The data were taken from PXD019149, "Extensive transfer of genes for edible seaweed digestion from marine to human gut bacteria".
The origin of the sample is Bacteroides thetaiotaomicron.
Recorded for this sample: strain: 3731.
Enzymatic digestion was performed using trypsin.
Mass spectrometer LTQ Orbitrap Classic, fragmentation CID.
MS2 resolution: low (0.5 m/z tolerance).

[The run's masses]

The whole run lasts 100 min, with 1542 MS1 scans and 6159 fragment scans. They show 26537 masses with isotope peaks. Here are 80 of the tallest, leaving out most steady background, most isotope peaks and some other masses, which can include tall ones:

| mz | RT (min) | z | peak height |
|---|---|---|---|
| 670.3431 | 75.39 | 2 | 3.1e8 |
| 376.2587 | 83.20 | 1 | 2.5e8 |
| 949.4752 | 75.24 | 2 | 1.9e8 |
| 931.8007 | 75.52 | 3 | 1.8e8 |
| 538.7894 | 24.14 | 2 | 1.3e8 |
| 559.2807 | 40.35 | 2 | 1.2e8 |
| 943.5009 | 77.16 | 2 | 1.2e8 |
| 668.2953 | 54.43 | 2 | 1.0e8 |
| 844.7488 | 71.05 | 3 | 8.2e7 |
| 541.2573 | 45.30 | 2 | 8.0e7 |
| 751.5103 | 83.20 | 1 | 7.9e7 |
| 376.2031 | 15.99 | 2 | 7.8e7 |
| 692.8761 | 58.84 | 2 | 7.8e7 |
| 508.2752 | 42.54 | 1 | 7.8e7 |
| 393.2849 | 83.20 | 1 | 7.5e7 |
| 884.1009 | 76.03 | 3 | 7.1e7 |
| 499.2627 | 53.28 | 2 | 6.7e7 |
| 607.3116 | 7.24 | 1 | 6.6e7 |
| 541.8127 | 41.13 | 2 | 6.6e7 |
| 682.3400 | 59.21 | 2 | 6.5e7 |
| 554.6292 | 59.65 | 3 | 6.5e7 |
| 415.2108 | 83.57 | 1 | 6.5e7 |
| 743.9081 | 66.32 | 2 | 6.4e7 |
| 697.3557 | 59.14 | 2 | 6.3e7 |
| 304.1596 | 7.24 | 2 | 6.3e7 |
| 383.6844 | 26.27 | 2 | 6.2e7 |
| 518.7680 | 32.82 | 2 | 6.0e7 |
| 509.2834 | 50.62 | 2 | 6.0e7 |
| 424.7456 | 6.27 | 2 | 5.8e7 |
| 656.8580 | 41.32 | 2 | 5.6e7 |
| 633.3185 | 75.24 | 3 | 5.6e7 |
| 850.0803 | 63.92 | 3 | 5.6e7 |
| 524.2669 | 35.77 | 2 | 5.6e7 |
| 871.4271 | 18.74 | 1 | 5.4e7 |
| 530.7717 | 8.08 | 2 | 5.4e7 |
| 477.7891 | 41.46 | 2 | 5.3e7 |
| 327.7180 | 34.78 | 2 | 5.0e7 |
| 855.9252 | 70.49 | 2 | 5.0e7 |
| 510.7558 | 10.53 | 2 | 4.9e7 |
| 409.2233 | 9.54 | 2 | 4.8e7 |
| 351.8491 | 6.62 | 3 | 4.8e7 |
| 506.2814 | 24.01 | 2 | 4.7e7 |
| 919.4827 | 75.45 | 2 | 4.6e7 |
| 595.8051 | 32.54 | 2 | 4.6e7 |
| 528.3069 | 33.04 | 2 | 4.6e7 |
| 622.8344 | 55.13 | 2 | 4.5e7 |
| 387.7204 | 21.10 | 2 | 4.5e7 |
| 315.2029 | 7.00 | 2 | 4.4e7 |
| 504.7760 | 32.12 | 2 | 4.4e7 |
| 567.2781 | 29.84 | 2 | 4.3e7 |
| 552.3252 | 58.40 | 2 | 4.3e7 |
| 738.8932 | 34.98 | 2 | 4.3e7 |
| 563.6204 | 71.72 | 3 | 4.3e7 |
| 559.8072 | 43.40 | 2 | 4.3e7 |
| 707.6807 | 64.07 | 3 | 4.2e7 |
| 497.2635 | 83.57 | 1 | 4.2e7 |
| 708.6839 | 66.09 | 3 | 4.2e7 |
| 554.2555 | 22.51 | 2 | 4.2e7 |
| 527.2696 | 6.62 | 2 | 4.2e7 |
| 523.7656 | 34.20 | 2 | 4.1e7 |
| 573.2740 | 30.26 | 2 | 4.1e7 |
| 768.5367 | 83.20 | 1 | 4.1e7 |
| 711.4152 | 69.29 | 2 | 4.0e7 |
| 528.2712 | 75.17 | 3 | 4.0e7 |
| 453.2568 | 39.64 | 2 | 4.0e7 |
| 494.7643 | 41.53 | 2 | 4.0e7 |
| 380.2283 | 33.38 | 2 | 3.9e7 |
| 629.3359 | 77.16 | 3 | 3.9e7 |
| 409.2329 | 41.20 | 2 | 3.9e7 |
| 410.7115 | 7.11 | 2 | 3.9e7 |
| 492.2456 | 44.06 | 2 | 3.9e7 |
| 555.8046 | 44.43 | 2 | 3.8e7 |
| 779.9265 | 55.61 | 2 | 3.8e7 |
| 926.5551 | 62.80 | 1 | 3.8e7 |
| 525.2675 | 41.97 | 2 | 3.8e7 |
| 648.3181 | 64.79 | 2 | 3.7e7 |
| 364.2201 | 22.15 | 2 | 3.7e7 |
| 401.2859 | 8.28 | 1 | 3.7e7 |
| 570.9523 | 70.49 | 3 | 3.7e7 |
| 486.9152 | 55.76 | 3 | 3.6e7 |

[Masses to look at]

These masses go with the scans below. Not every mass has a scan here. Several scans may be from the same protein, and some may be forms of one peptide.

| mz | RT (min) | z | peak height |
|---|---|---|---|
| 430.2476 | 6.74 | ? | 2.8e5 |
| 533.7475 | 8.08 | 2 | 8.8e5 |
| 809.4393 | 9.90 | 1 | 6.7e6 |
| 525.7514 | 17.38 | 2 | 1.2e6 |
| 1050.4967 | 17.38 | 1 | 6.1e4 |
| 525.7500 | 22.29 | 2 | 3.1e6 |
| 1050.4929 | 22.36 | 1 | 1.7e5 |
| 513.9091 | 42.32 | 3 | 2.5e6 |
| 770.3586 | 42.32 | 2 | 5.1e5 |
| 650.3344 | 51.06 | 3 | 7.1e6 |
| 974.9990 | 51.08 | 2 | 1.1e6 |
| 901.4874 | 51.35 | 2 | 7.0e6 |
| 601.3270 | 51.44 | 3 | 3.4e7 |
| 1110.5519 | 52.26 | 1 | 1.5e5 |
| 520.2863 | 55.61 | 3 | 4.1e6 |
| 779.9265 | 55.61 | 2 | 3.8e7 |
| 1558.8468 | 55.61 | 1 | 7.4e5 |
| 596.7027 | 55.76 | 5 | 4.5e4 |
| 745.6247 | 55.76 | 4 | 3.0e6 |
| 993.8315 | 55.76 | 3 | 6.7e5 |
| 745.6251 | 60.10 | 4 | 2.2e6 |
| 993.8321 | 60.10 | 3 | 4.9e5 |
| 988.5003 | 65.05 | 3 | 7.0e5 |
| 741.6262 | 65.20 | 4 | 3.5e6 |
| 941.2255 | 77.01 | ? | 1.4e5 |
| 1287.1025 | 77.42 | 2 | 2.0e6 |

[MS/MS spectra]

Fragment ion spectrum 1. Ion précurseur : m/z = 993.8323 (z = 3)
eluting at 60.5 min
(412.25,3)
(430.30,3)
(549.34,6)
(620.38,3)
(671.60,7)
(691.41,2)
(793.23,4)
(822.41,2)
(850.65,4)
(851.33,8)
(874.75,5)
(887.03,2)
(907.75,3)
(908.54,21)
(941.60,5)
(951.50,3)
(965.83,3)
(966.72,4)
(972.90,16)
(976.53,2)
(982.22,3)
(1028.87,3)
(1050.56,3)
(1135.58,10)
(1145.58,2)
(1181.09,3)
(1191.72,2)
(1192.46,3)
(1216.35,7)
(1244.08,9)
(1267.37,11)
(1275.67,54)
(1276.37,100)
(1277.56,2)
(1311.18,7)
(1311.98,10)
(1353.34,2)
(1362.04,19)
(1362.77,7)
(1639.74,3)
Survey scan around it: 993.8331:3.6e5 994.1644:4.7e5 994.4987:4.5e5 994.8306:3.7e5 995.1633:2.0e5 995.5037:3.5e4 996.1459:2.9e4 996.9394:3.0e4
Matches:
#1 TGVTAPAINVIENDKDYKVEMAAPGM(+15.99)TK, secure, 98%
Interpreted peaks: 430.30 = b5+, 549.34 = y5+, 620.38 = y6+, 691.41 = y7+, 793.23 = y14++, 822.41 = y8+, 850.65 = y15++, 874.75 = y24+++, 908.54 = y25+++, 951.50 = y9+, 965.83 = b18++, 1028.87 = y18++, 1050.56 = y10+, 1191.72 = y21++, 1216.35 = b23++, 1275.67 = y23++, 1311.18 = y24++, 1362.04 = y25++

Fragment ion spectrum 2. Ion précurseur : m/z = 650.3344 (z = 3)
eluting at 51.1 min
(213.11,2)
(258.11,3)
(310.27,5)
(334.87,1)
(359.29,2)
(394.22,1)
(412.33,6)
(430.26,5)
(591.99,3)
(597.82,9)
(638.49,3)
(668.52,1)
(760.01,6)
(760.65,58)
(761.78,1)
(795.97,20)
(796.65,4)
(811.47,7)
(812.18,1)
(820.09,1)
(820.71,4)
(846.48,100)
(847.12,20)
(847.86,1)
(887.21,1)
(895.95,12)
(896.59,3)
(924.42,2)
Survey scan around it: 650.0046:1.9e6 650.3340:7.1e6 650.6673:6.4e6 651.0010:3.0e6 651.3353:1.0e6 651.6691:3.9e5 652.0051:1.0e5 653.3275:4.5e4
Matches:
#1 TGVTAPAIN(+0.98)VIENDKDYK, uncertain, 50%
#2 TGVTAPAINVIEN(+0.98)DKDYK, uncertain, 45%
The fragments leave the site open.
Interpreted peaks for the leading candidate: 258.11 = b3+, 310.27 = y2+, 359.29 = b4+, 412.33 = b5-H2O+, 430.26 = b5+, 597.82 = y16+++, 760.65 = y13++, 795.97 = y14++, 811.47 = b16-H2O++, 820.71 = b16++, 846.48 = y15++, 895.95 = y16++, 924.42 = y17++

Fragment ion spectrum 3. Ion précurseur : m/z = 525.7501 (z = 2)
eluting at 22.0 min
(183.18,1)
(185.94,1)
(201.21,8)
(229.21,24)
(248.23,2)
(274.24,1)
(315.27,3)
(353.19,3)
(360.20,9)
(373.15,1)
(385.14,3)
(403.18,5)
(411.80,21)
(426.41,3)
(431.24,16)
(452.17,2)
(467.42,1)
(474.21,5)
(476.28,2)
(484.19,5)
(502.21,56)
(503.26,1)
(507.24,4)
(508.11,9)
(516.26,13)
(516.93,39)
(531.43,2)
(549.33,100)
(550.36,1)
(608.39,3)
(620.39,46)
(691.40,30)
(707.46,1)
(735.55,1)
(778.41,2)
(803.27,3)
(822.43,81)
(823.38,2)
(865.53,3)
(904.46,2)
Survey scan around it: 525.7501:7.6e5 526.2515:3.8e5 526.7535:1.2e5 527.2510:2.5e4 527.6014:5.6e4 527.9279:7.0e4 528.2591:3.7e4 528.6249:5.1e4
Relative to scan 1, the neutral mass is about 1928.99 Da lighter. Recurring here: scan 1's y5+, y6+, y7+ and y8+.
Matches:
#1 VEMAAPGM(+15.99)TK, secure, 99%
Interpreted peaks: 201.21 = a2+, 229.21 = b2+, 248.23 = y2+, 360.20 = b3+, 411.80 = y8++, 431.24 = b4+, 474.21 = a5+, 476.28 = y9++, 484.19 = b5-H2O+, 502.21 = b5+, 503.26 = b5+ isotope, 516.93 = precursor-H2O++, 549.33 = y5+, 550.36 = y5+ isotope, 620.39 = y6+, 691.40 = y7+, 803.27 = b8+, 822.43 = y8+, 823.38 = y8+ isotope, 904.46 = b9+

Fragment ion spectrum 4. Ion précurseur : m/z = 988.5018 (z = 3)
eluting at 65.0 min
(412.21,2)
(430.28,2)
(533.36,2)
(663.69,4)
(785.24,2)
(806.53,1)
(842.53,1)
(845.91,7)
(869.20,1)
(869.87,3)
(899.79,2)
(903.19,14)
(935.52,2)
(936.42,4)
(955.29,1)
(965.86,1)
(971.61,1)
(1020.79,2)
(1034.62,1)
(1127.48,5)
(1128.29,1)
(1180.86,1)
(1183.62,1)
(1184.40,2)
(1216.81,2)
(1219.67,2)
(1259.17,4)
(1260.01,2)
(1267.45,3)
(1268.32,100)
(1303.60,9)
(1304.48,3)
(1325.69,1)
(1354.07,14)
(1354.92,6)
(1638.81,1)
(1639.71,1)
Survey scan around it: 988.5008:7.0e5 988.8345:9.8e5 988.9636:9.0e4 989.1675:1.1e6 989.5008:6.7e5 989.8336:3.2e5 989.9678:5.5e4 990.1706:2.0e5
Against scan 1, this peptide measures about 15.99 Da lighter. The peaks in common include scan 1's b5+. Moved by the same mass, divided by the ion's charge: that scan's y5+ to 533.36, y9+ to 935.52, y14++ to 785.24, y24++ to 1303.60, y25++ to 1354.07.
Matches:
#1 TGVTAPAINVIENDKDYKVEMAAPGMTK, secure, 99%
Interpreted peaks: 412.21 = b5-H2O+, 430.28 = b5+, 533.36 = y5+, 663.69 = y12++, 785.24 = y14++, 903.19 = y25+++, 935.52 = y9+, 1127.48 = y20++, 1303.60 = y24++, 1354.07 = y25++, 1638.81 = b16+, 1639.71 = b16+ isotope

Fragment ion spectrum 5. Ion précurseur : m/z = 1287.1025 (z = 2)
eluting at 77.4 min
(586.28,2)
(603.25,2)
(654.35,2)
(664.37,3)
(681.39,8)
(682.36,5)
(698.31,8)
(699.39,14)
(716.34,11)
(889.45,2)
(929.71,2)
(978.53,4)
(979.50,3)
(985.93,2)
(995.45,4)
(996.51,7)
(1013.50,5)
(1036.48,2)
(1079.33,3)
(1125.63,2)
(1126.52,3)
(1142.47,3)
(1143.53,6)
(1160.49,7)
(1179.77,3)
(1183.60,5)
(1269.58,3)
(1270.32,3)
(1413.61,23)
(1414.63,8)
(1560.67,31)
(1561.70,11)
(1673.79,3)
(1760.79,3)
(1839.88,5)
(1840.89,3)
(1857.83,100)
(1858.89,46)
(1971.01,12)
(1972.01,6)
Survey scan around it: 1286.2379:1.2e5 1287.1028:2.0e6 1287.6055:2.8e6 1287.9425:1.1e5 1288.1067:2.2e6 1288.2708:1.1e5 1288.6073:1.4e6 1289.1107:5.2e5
Matches:
#1 TNSNWLPSIFN(+0.98)DFFENEWLAK, probable, 95%
Interpreted peaks: 586.28 = b5-NH3+, 603.25 = b5+, 698.31 = b6-H2O+, 699.39 = b6-NH3+, 716.34 = b6+, 889.45 = y7+, 985.93 = y16++, 995.45 = b9-H2O+, 996.51 = b9-NH3+, 1013.50 = b9+, 1036.48 = y8+, 1142.47 = b10-H2O+, 1143.53 = b10-NH3+, 1160.49 = b10+, 1179.77 = y19++, 1183.60 = y9+, 1413.61 = y11+, 1414.63 = y11+ isotope, 1560.67 = y12+, 1561.70 = y12+ isotope, 1673.79 = y13+, 1760.79 = y14+, 1839.88 = y15-H2O+, 1857.83 = y15+, 1858.89 = y15+ isotope, 1971.01 = y16+, 1972.01 = y16+ isotope

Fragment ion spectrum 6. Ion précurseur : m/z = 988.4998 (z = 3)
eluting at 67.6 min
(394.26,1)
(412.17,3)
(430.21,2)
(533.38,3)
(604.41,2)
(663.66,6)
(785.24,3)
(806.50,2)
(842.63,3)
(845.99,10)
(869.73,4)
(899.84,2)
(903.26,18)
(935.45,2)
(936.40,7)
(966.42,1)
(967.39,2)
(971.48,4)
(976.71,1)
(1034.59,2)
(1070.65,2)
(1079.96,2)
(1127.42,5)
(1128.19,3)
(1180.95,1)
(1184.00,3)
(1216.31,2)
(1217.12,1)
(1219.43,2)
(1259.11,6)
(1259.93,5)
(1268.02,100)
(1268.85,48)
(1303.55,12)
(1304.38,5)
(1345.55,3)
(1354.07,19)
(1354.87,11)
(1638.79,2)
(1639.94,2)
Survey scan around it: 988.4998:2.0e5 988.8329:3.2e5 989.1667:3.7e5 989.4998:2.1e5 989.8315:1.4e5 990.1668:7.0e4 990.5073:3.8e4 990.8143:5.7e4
Same precursor as scan 4, but 3 min later. Shared peaks include that scan's y5+, y9+, y12++, y14++, y20++, y24++, y25++ and y25+++.
Matches:
#1 TGVTAPAINVIENDKDYKVEMAAPGMTK, secure, 99%
Interpreted peaks: 412.17 = b5-H2O+, 430.21 = b5+, 533.38 = y5+, 663.66 = y12++, 785.24 = y14++, 842.63 = y15++, 899.84 = y16++, 903.26 = y25+++, 935.45 = y9+, 1034.59 = y10+, 1127.42 = y20++, 1184.00 = y21++, 1268.02 = y23++, 1303.55 = y24++, 1354.07 = y25++, 1638.79 = b16+, 1639.94 = b16+ isotope

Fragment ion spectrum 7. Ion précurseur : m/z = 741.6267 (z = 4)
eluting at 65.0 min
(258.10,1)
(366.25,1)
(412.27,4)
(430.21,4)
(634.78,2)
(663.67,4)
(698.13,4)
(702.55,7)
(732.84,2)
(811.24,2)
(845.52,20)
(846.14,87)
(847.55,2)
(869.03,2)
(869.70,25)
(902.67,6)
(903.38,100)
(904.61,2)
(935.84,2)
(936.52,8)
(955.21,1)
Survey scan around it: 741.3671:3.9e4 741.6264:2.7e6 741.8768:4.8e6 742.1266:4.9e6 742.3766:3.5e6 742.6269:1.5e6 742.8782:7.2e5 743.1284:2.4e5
Matches:
#1 TGVTAPAINVIENDKDYKVEMAAPGMTK, probable, 90%
Interpreted peaks: 258.10 = b3+, 412.27 = b5-H2O+, 430.21 = b5+, 663.67 = y12++, 845.52 = y23+++, 935.84 = y26+++

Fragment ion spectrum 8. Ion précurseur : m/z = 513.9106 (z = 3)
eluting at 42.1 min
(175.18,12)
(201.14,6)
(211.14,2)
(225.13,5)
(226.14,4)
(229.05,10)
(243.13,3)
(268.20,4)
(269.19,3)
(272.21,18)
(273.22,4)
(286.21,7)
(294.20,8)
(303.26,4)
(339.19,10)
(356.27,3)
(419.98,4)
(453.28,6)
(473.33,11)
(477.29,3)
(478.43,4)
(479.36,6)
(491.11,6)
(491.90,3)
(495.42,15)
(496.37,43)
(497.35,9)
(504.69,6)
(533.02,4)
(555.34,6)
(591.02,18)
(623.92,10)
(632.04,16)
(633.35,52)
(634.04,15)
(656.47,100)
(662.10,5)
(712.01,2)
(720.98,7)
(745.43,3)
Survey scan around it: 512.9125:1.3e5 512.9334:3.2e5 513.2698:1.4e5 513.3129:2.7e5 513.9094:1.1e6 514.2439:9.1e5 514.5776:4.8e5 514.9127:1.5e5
Matches:
#1 VEMAAPGMTKDDFK, probable, 90%
Interpreted peaks: 201.14 = a2+, 211.14 = b2-H2O+, 229.05 = b2+, 294.20 = y2+, 555.34 = y10++, 591.02 = y11++, 623.92 = b12++, 656.47 = y12++ or b7+, 720.98 = y13++

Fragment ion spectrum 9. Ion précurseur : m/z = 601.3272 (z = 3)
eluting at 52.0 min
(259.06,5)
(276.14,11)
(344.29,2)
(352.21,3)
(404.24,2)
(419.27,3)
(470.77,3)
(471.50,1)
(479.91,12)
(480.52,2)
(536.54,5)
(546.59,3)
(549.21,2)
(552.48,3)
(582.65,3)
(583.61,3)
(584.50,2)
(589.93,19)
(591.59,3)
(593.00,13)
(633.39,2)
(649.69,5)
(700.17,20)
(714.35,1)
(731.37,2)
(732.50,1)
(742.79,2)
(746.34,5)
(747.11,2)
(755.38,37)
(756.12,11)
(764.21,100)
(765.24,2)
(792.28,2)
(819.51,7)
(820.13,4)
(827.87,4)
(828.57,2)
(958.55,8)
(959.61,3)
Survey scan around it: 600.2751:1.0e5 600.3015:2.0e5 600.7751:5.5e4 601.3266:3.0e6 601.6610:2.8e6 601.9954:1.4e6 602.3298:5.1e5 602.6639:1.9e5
Matches:
#1 FQQTILLPENVEKDK, secure, 99%
Interpreted peaks: 259.06 = b2-NH3+, 276.14 = b2+, 479.91 = y8++, 552.48 = y14+++, 593.00 = y10++ or b10++, 649.69 = y11++, 700.17 = y12++, 731.37 = b6+, 755.38 = y13-H2O++ or y13-NH3++, 764.21 = y13++, 827.87 = y14++, 958.55 = y8+, 959.61 = y8+ isotope

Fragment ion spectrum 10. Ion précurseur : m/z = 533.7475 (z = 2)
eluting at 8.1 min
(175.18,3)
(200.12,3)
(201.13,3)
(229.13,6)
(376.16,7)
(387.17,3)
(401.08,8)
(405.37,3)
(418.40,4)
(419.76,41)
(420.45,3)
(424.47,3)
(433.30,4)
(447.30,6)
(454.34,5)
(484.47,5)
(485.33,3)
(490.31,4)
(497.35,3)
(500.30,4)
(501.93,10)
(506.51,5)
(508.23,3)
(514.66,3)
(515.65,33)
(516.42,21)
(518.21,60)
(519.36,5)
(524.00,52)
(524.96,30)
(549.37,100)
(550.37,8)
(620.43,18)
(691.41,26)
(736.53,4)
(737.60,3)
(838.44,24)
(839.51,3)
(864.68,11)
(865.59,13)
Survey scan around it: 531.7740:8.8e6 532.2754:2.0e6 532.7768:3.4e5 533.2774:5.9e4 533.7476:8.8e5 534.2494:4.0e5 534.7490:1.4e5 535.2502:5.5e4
Relative to scan 3, this peptide measures about 15.99 Da heavier. Shared peaks include scan 3's b2+, y5+, y6+ and y7+. Moved by the same mass, divided by the ion's charge: scan 3's b3+ to 376.16, b4+ to 447.30, b5+ to 518.21, y8+ to 838.44, y8++ to 419.76.
Matches:
#1 VEM(+15.99)AAPGM(+15.99)TK, secure, 98%
Interpreted peaks: 201.13 = a2+, 229.13 = b2+, 376.16 = b3+, 419.76 = y8++, 447.30 = b4+, 484.47 = y9++, 490.31 = a5+, 500.30 = b5-H2O+, 518.21 = b5+, 519.36 = b5+ isotope, 549.37 = y5+, 550.37 = y5+ isotope, 620.43 = y6+, 691.41 = y7+, 838.44 = y8+, 839.51 = y8+ isotope

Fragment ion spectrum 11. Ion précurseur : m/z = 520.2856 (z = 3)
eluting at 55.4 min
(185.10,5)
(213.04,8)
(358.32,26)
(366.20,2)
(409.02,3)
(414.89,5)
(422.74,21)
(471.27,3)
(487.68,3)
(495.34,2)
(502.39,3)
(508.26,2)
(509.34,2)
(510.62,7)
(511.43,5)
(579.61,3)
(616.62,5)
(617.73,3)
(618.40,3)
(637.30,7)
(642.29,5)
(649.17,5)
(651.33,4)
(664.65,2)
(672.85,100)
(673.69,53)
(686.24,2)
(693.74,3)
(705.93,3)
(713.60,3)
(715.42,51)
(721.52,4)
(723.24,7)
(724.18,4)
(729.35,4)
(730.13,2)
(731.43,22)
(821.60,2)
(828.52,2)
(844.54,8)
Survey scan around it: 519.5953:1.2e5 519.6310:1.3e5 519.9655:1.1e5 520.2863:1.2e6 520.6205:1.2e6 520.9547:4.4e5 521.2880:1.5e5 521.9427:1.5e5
Compared with scan 9, this peptide measures about 243.12 Da lighter. Recurring here: scan 9's b6+. Moved by the same mass, divided by the ion's charge: scan 9's y8+ to 715.42 (y6+ here), y8++ to 358.32 (y6++ here).
Matches:
#1 FQQTILLPENVEK, probable, 90%
Interpreted peaks: 358.32 = y6++, 414.89 = y7++, 422.74 = b7++, 715.42 = y6+, 731.43 = b6+, 828.52 = y7+, 844.54 = b7+

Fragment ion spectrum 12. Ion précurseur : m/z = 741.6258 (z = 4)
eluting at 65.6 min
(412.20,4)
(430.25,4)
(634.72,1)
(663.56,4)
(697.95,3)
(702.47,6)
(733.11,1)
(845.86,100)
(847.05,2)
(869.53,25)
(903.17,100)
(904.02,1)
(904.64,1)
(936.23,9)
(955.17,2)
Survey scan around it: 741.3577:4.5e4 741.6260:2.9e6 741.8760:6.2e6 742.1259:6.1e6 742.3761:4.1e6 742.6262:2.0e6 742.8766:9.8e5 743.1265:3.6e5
Same neutral mass as scan 6, at another charge, but 2 min earlier. Shared peaks include scan 6's b5+, y12++ and y25+++.
Matches:
#1 TGVTAPAINVIENDKDYKVEMAAPGMTK, uncertain, 60%
Interpreted peaks: 412.20 = b5-H2O+, 430.25 = b5+, 663.56 = y12++, 845.86 = y23+++, 869.53 = y24+++, 903.17 = y25+++, 936.23 = y26+++

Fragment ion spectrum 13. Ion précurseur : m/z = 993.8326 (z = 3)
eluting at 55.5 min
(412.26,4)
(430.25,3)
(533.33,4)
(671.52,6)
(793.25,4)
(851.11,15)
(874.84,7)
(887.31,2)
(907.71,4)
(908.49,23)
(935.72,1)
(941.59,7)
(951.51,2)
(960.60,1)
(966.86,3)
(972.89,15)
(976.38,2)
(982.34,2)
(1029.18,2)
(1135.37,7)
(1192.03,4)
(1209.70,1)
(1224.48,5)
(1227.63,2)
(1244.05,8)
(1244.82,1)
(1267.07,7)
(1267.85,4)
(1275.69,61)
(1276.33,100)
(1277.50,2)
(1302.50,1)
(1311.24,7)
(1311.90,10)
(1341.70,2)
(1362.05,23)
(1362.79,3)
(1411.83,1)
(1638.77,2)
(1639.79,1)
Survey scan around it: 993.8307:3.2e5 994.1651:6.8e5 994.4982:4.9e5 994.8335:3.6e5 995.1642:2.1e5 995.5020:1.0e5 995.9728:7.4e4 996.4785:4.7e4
Same precursor as scan 1, but 5 min earlier. A modification may sit on another residue here, which would move the fragments between the two sites. Shared peaks include that scan's y9+, y14++, y21++, y23++, y24++, y24+++, y25++ and y25+++.
Matches:
#1 TGVTAPAINVIENDKDYKVEM(+15.99)AAPGMTK, probable, 85%
Interpreted peaks: 412.26 = b5-H2O+, 430.25 = b5+, 533.33 = y5+, 793.25 = y14++, 874.84 = y24+++, 907.71 = y16++, 908.49 = y25+++, 951.51 = y9+, 1135.37 = y20++, 1192.03 = y21++, 1224.48 = b23++, 1275.69 = y23++, 1311.24 = y24++, 1341.70 = y12+, 1362.05 = y25++, 1638.77 = b16+, 1639.79 = b16+ isotope

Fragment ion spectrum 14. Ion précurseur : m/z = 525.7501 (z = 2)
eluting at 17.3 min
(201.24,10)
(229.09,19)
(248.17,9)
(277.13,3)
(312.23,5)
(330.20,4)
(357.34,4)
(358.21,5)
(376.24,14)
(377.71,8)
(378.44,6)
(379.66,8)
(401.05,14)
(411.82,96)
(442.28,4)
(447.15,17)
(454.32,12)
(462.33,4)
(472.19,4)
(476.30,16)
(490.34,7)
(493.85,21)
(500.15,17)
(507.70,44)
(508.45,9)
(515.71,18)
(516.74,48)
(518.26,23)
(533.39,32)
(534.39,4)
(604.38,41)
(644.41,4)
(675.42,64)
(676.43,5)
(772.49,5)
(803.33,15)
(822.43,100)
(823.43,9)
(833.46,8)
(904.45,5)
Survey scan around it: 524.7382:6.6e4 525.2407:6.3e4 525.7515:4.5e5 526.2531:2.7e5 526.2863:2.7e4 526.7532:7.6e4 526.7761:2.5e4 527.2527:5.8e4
Same precursor as scan 3, but 5 min earlier. A modification may sit on another residue here, which would move the fragments between the two sites. The peaks in common include scan 3's b2+, b8+, b9+, y2+, y8+, y8++ and y9++.
Matches:
#1 VEM(+15.99)AAPGMTK, secure, 99%
Interpreted peaks: 201.24 = a2+, 229.09 = b2+, 248.17 = y2+, 358.21 = b3-H2O+, 376.24 = b3+, 411.82 = y8++, 447.15 = b4+, 476.30 = y9++, 490.34 = a5+, 516.74 = precursor-H2O++, 518.26 = b5+, 533.39 = y5+, 534.39 = y5+ isotope, 604.38 = y6+, 644.41 = a7+, 675.42 = y7+, 676.43 = y7+ isotope, 803.33 = b8+, 822.43 = y8+, 823.43 = y8+ isotope, 904.45 = b9+

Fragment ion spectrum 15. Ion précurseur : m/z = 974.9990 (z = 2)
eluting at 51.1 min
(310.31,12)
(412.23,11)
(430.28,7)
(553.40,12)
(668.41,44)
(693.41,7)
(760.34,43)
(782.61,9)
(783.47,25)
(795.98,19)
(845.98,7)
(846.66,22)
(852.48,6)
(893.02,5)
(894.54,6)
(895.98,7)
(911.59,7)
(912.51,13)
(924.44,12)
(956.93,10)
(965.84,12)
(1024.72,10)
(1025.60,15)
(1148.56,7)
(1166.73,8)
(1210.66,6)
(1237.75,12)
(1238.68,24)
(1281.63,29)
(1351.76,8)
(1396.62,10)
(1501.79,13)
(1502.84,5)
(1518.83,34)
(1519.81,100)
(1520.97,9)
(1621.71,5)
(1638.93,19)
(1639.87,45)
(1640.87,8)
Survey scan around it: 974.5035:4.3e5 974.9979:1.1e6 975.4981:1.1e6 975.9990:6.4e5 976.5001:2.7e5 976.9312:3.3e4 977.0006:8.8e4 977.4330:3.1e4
Relative to scan 6, this peptide measures about 1014.49 Da lighter. The peaks in common include scan 6's b5+. Moved by the same mass, divided by the ion's charge: that scan's y23++ to 760.34 (y13++ here), y24++ to 795.98 (y14++ here), y25++ to 846.66 (y15++ here).
Matches:
#1 TGVTAPAINVIEN(+0.98)DKDYK, secure, 99%
Interpreted peaks: 310.31 = y2+, 412.23 = b5-H2O+, 430.28 = b5+, 553.40 = y4+, 668.41 = y5+, 693.41 = b8-H2O+, 760.34 = y13++, 783.47 = y6+, 795.98 = y14++, 846.66 = y15++, 893.02 = b17-H2O++, 894.54 = y7-H2O+, 895.98 = y16++, 912.51 = y7+, 924.44 = y17++ or b10+, 965.84 = precursor-H2O++, 1025.60 = y8+, 1166.73 = b12+, 1238.68 = y10+, 1281.63 = b13+, 1351.76 = y11+, 1501.79 = y13-H2O+, 1519.81 = y13+, 1520.97 = y13+ isotope, 1639.87 = b16+, 1640.87 = b16+ isotope

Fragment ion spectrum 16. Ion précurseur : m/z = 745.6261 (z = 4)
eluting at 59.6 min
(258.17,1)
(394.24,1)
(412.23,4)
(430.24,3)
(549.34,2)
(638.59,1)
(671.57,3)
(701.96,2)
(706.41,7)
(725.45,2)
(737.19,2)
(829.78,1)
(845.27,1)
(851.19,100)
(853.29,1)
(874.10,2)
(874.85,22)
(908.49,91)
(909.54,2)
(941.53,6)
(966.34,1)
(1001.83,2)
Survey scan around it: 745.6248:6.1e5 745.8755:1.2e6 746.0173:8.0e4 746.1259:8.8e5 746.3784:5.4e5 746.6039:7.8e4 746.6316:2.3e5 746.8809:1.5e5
Matches:
#1 TGVTAPAINVIENDKDYKVEMAAPGM(+15.99)TK, uncertain, 50%
#2 TGVTAPAINVIENDKDYKVEM(+15.99)AAPGMTK, outside chance, 10%
The fragments leave the site open.
Interpreted peaks for the leading candidate: 258.17 = b3+, 412.23 = b5-H2O+, 430.24 = b5+, 671.57 = y12++, 874.85 = y24+++, 908.49 = y25+++, 941.53 = y26+++

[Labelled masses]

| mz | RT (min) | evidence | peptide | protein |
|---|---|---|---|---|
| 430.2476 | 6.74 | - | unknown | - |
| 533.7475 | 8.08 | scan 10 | VEM(+15.99)AAPGM(+15.99)TK | Hsp20/alpha crystallin family protein (A0A0P0FDI3) |
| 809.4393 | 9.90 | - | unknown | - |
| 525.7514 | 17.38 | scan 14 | VEM(+15.99)AAPGMTK | Hsp20/alpha crystallin family protein (A0A0P0FDI3) |
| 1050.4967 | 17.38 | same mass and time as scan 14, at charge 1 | VEM(+15.99)AAPGMTK | Hsp20/alpha crystallin family protein (A0A0P0FDI3) |
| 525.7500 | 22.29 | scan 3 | VEMAAPGM(+15.99)TK | Hsp20/alpha crystallin family protein (A0A0P0FDI3) |
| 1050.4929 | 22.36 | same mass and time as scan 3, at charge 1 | VEMAAPGM(+15.99)TK | Hsp20/alpha crystallin family protein (A0A0P0FDI3) |
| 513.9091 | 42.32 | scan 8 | VEMAAPGMTKDDFK | Hsp20/alpha crystallin family protein (A0A0P0FDI3) |
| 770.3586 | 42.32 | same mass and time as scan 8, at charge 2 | VEMAAPGMTKDDFK | Hsp20/alpha crystallin family protein (A0A0P0FDI3) |
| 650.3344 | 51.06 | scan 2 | TGVTAPAIN(+0.98)VIENDKDYK (site uncertain) | Hsp20/alpha crystallin family protein (A0A0P0FDI3) |
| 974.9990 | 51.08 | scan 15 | TGVTAPAINVIEN(+0.98)DKDYK | Hsp20/alpha crystallin family protein (A0A0P0FDI3) |
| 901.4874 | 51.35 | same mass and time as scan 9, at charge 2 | FQQTILLPENVEKDK | Hsp20/alpha crystallin family protein (A0A0P0FDI3) |
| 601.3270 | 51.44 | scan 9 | FQQTILLPENVEKDK | Hsp20/alpha crystallin family protein (A0A0P0FDI3) |
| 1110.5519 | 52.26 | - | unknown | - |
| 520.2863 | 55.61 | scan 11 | FQQTILLPENVEK | Hsp20/alpha crystallin family protein (A0A0P0FDI3) |
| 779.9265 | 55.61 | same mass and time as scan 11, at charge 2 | FQQTILLPENVEK | Hsp20/alpha crystallin family protein (A0A0P0FDI3) |
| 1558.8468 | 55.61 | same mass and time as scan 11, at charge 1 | FQQTILLPENVEK | Hsp20/alpha crystallin family protein (A0A0P0FDI3) |
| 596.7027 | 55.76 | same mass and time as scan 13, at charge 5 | TGVTAPAINVIENDKDYKVEM(+15.99)AAPGMTK | Hsp20/alpha crystallin family protein (A0A0P0FDI3) |
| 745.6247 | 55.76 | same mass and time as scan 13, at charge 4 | TGVTAPAINVIENDKDYKVEM(+15.99)AAPGMTK | Hsp20/alpha crystallin family protein (A0A0P0FDI3) |
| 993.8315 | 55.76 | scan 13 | TGVTAPAINVIENDKDYKVEM(+15.99)AAPGMTK | Hsp20/alpha crystallin family protein (A0A0P0FDI3) |
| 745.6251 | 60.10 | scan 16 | TGVTAPAINVIENDKDYKVEMAAPGM(+15.99)TK (only a guess) | Hsp20/alpha crystallin family protein (A0A0P0FDI3), if the peptide is right |
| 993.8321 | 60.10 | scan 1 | TGVTAPAINVIENDKDYKVEMAAPGM(+15.99)TK | Hsp20/alpha crystallin family protein (A0A0P0FDI3) |
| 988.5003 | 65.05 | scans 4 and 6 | TGVTAPAINVIENDKDYKVEMAAPGMTK | Hsp20/alpha crystallin family protein (A0A0P0FDI3) |
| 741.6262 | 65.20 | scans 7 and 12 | TGVTAPAINVIENDKDYKVEMAAPGMTK | Hsp20/alpha crystallin family protein (A0A0P0FDI3) |
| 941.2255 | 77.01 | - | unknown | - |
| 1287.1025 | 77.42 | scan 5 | TNSNWLPSIFN(+0.98)DFFENEWLAK | Hsp20/alpha crystallin family protein (A0A0P0FDI3) |

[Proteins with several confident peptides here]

- Scans 1, 2, 3, 4, 5, 6, 7, 8, 9, 10, 11, 13, 14 and 15: 7 peptides of Hsp20/alpha crystallin family protein (DW011_06320, A0A0P0FDI3). These scans cover residues 6-58 and 96-110 of its 142 residues. Scans 12 and 16 may belong here too.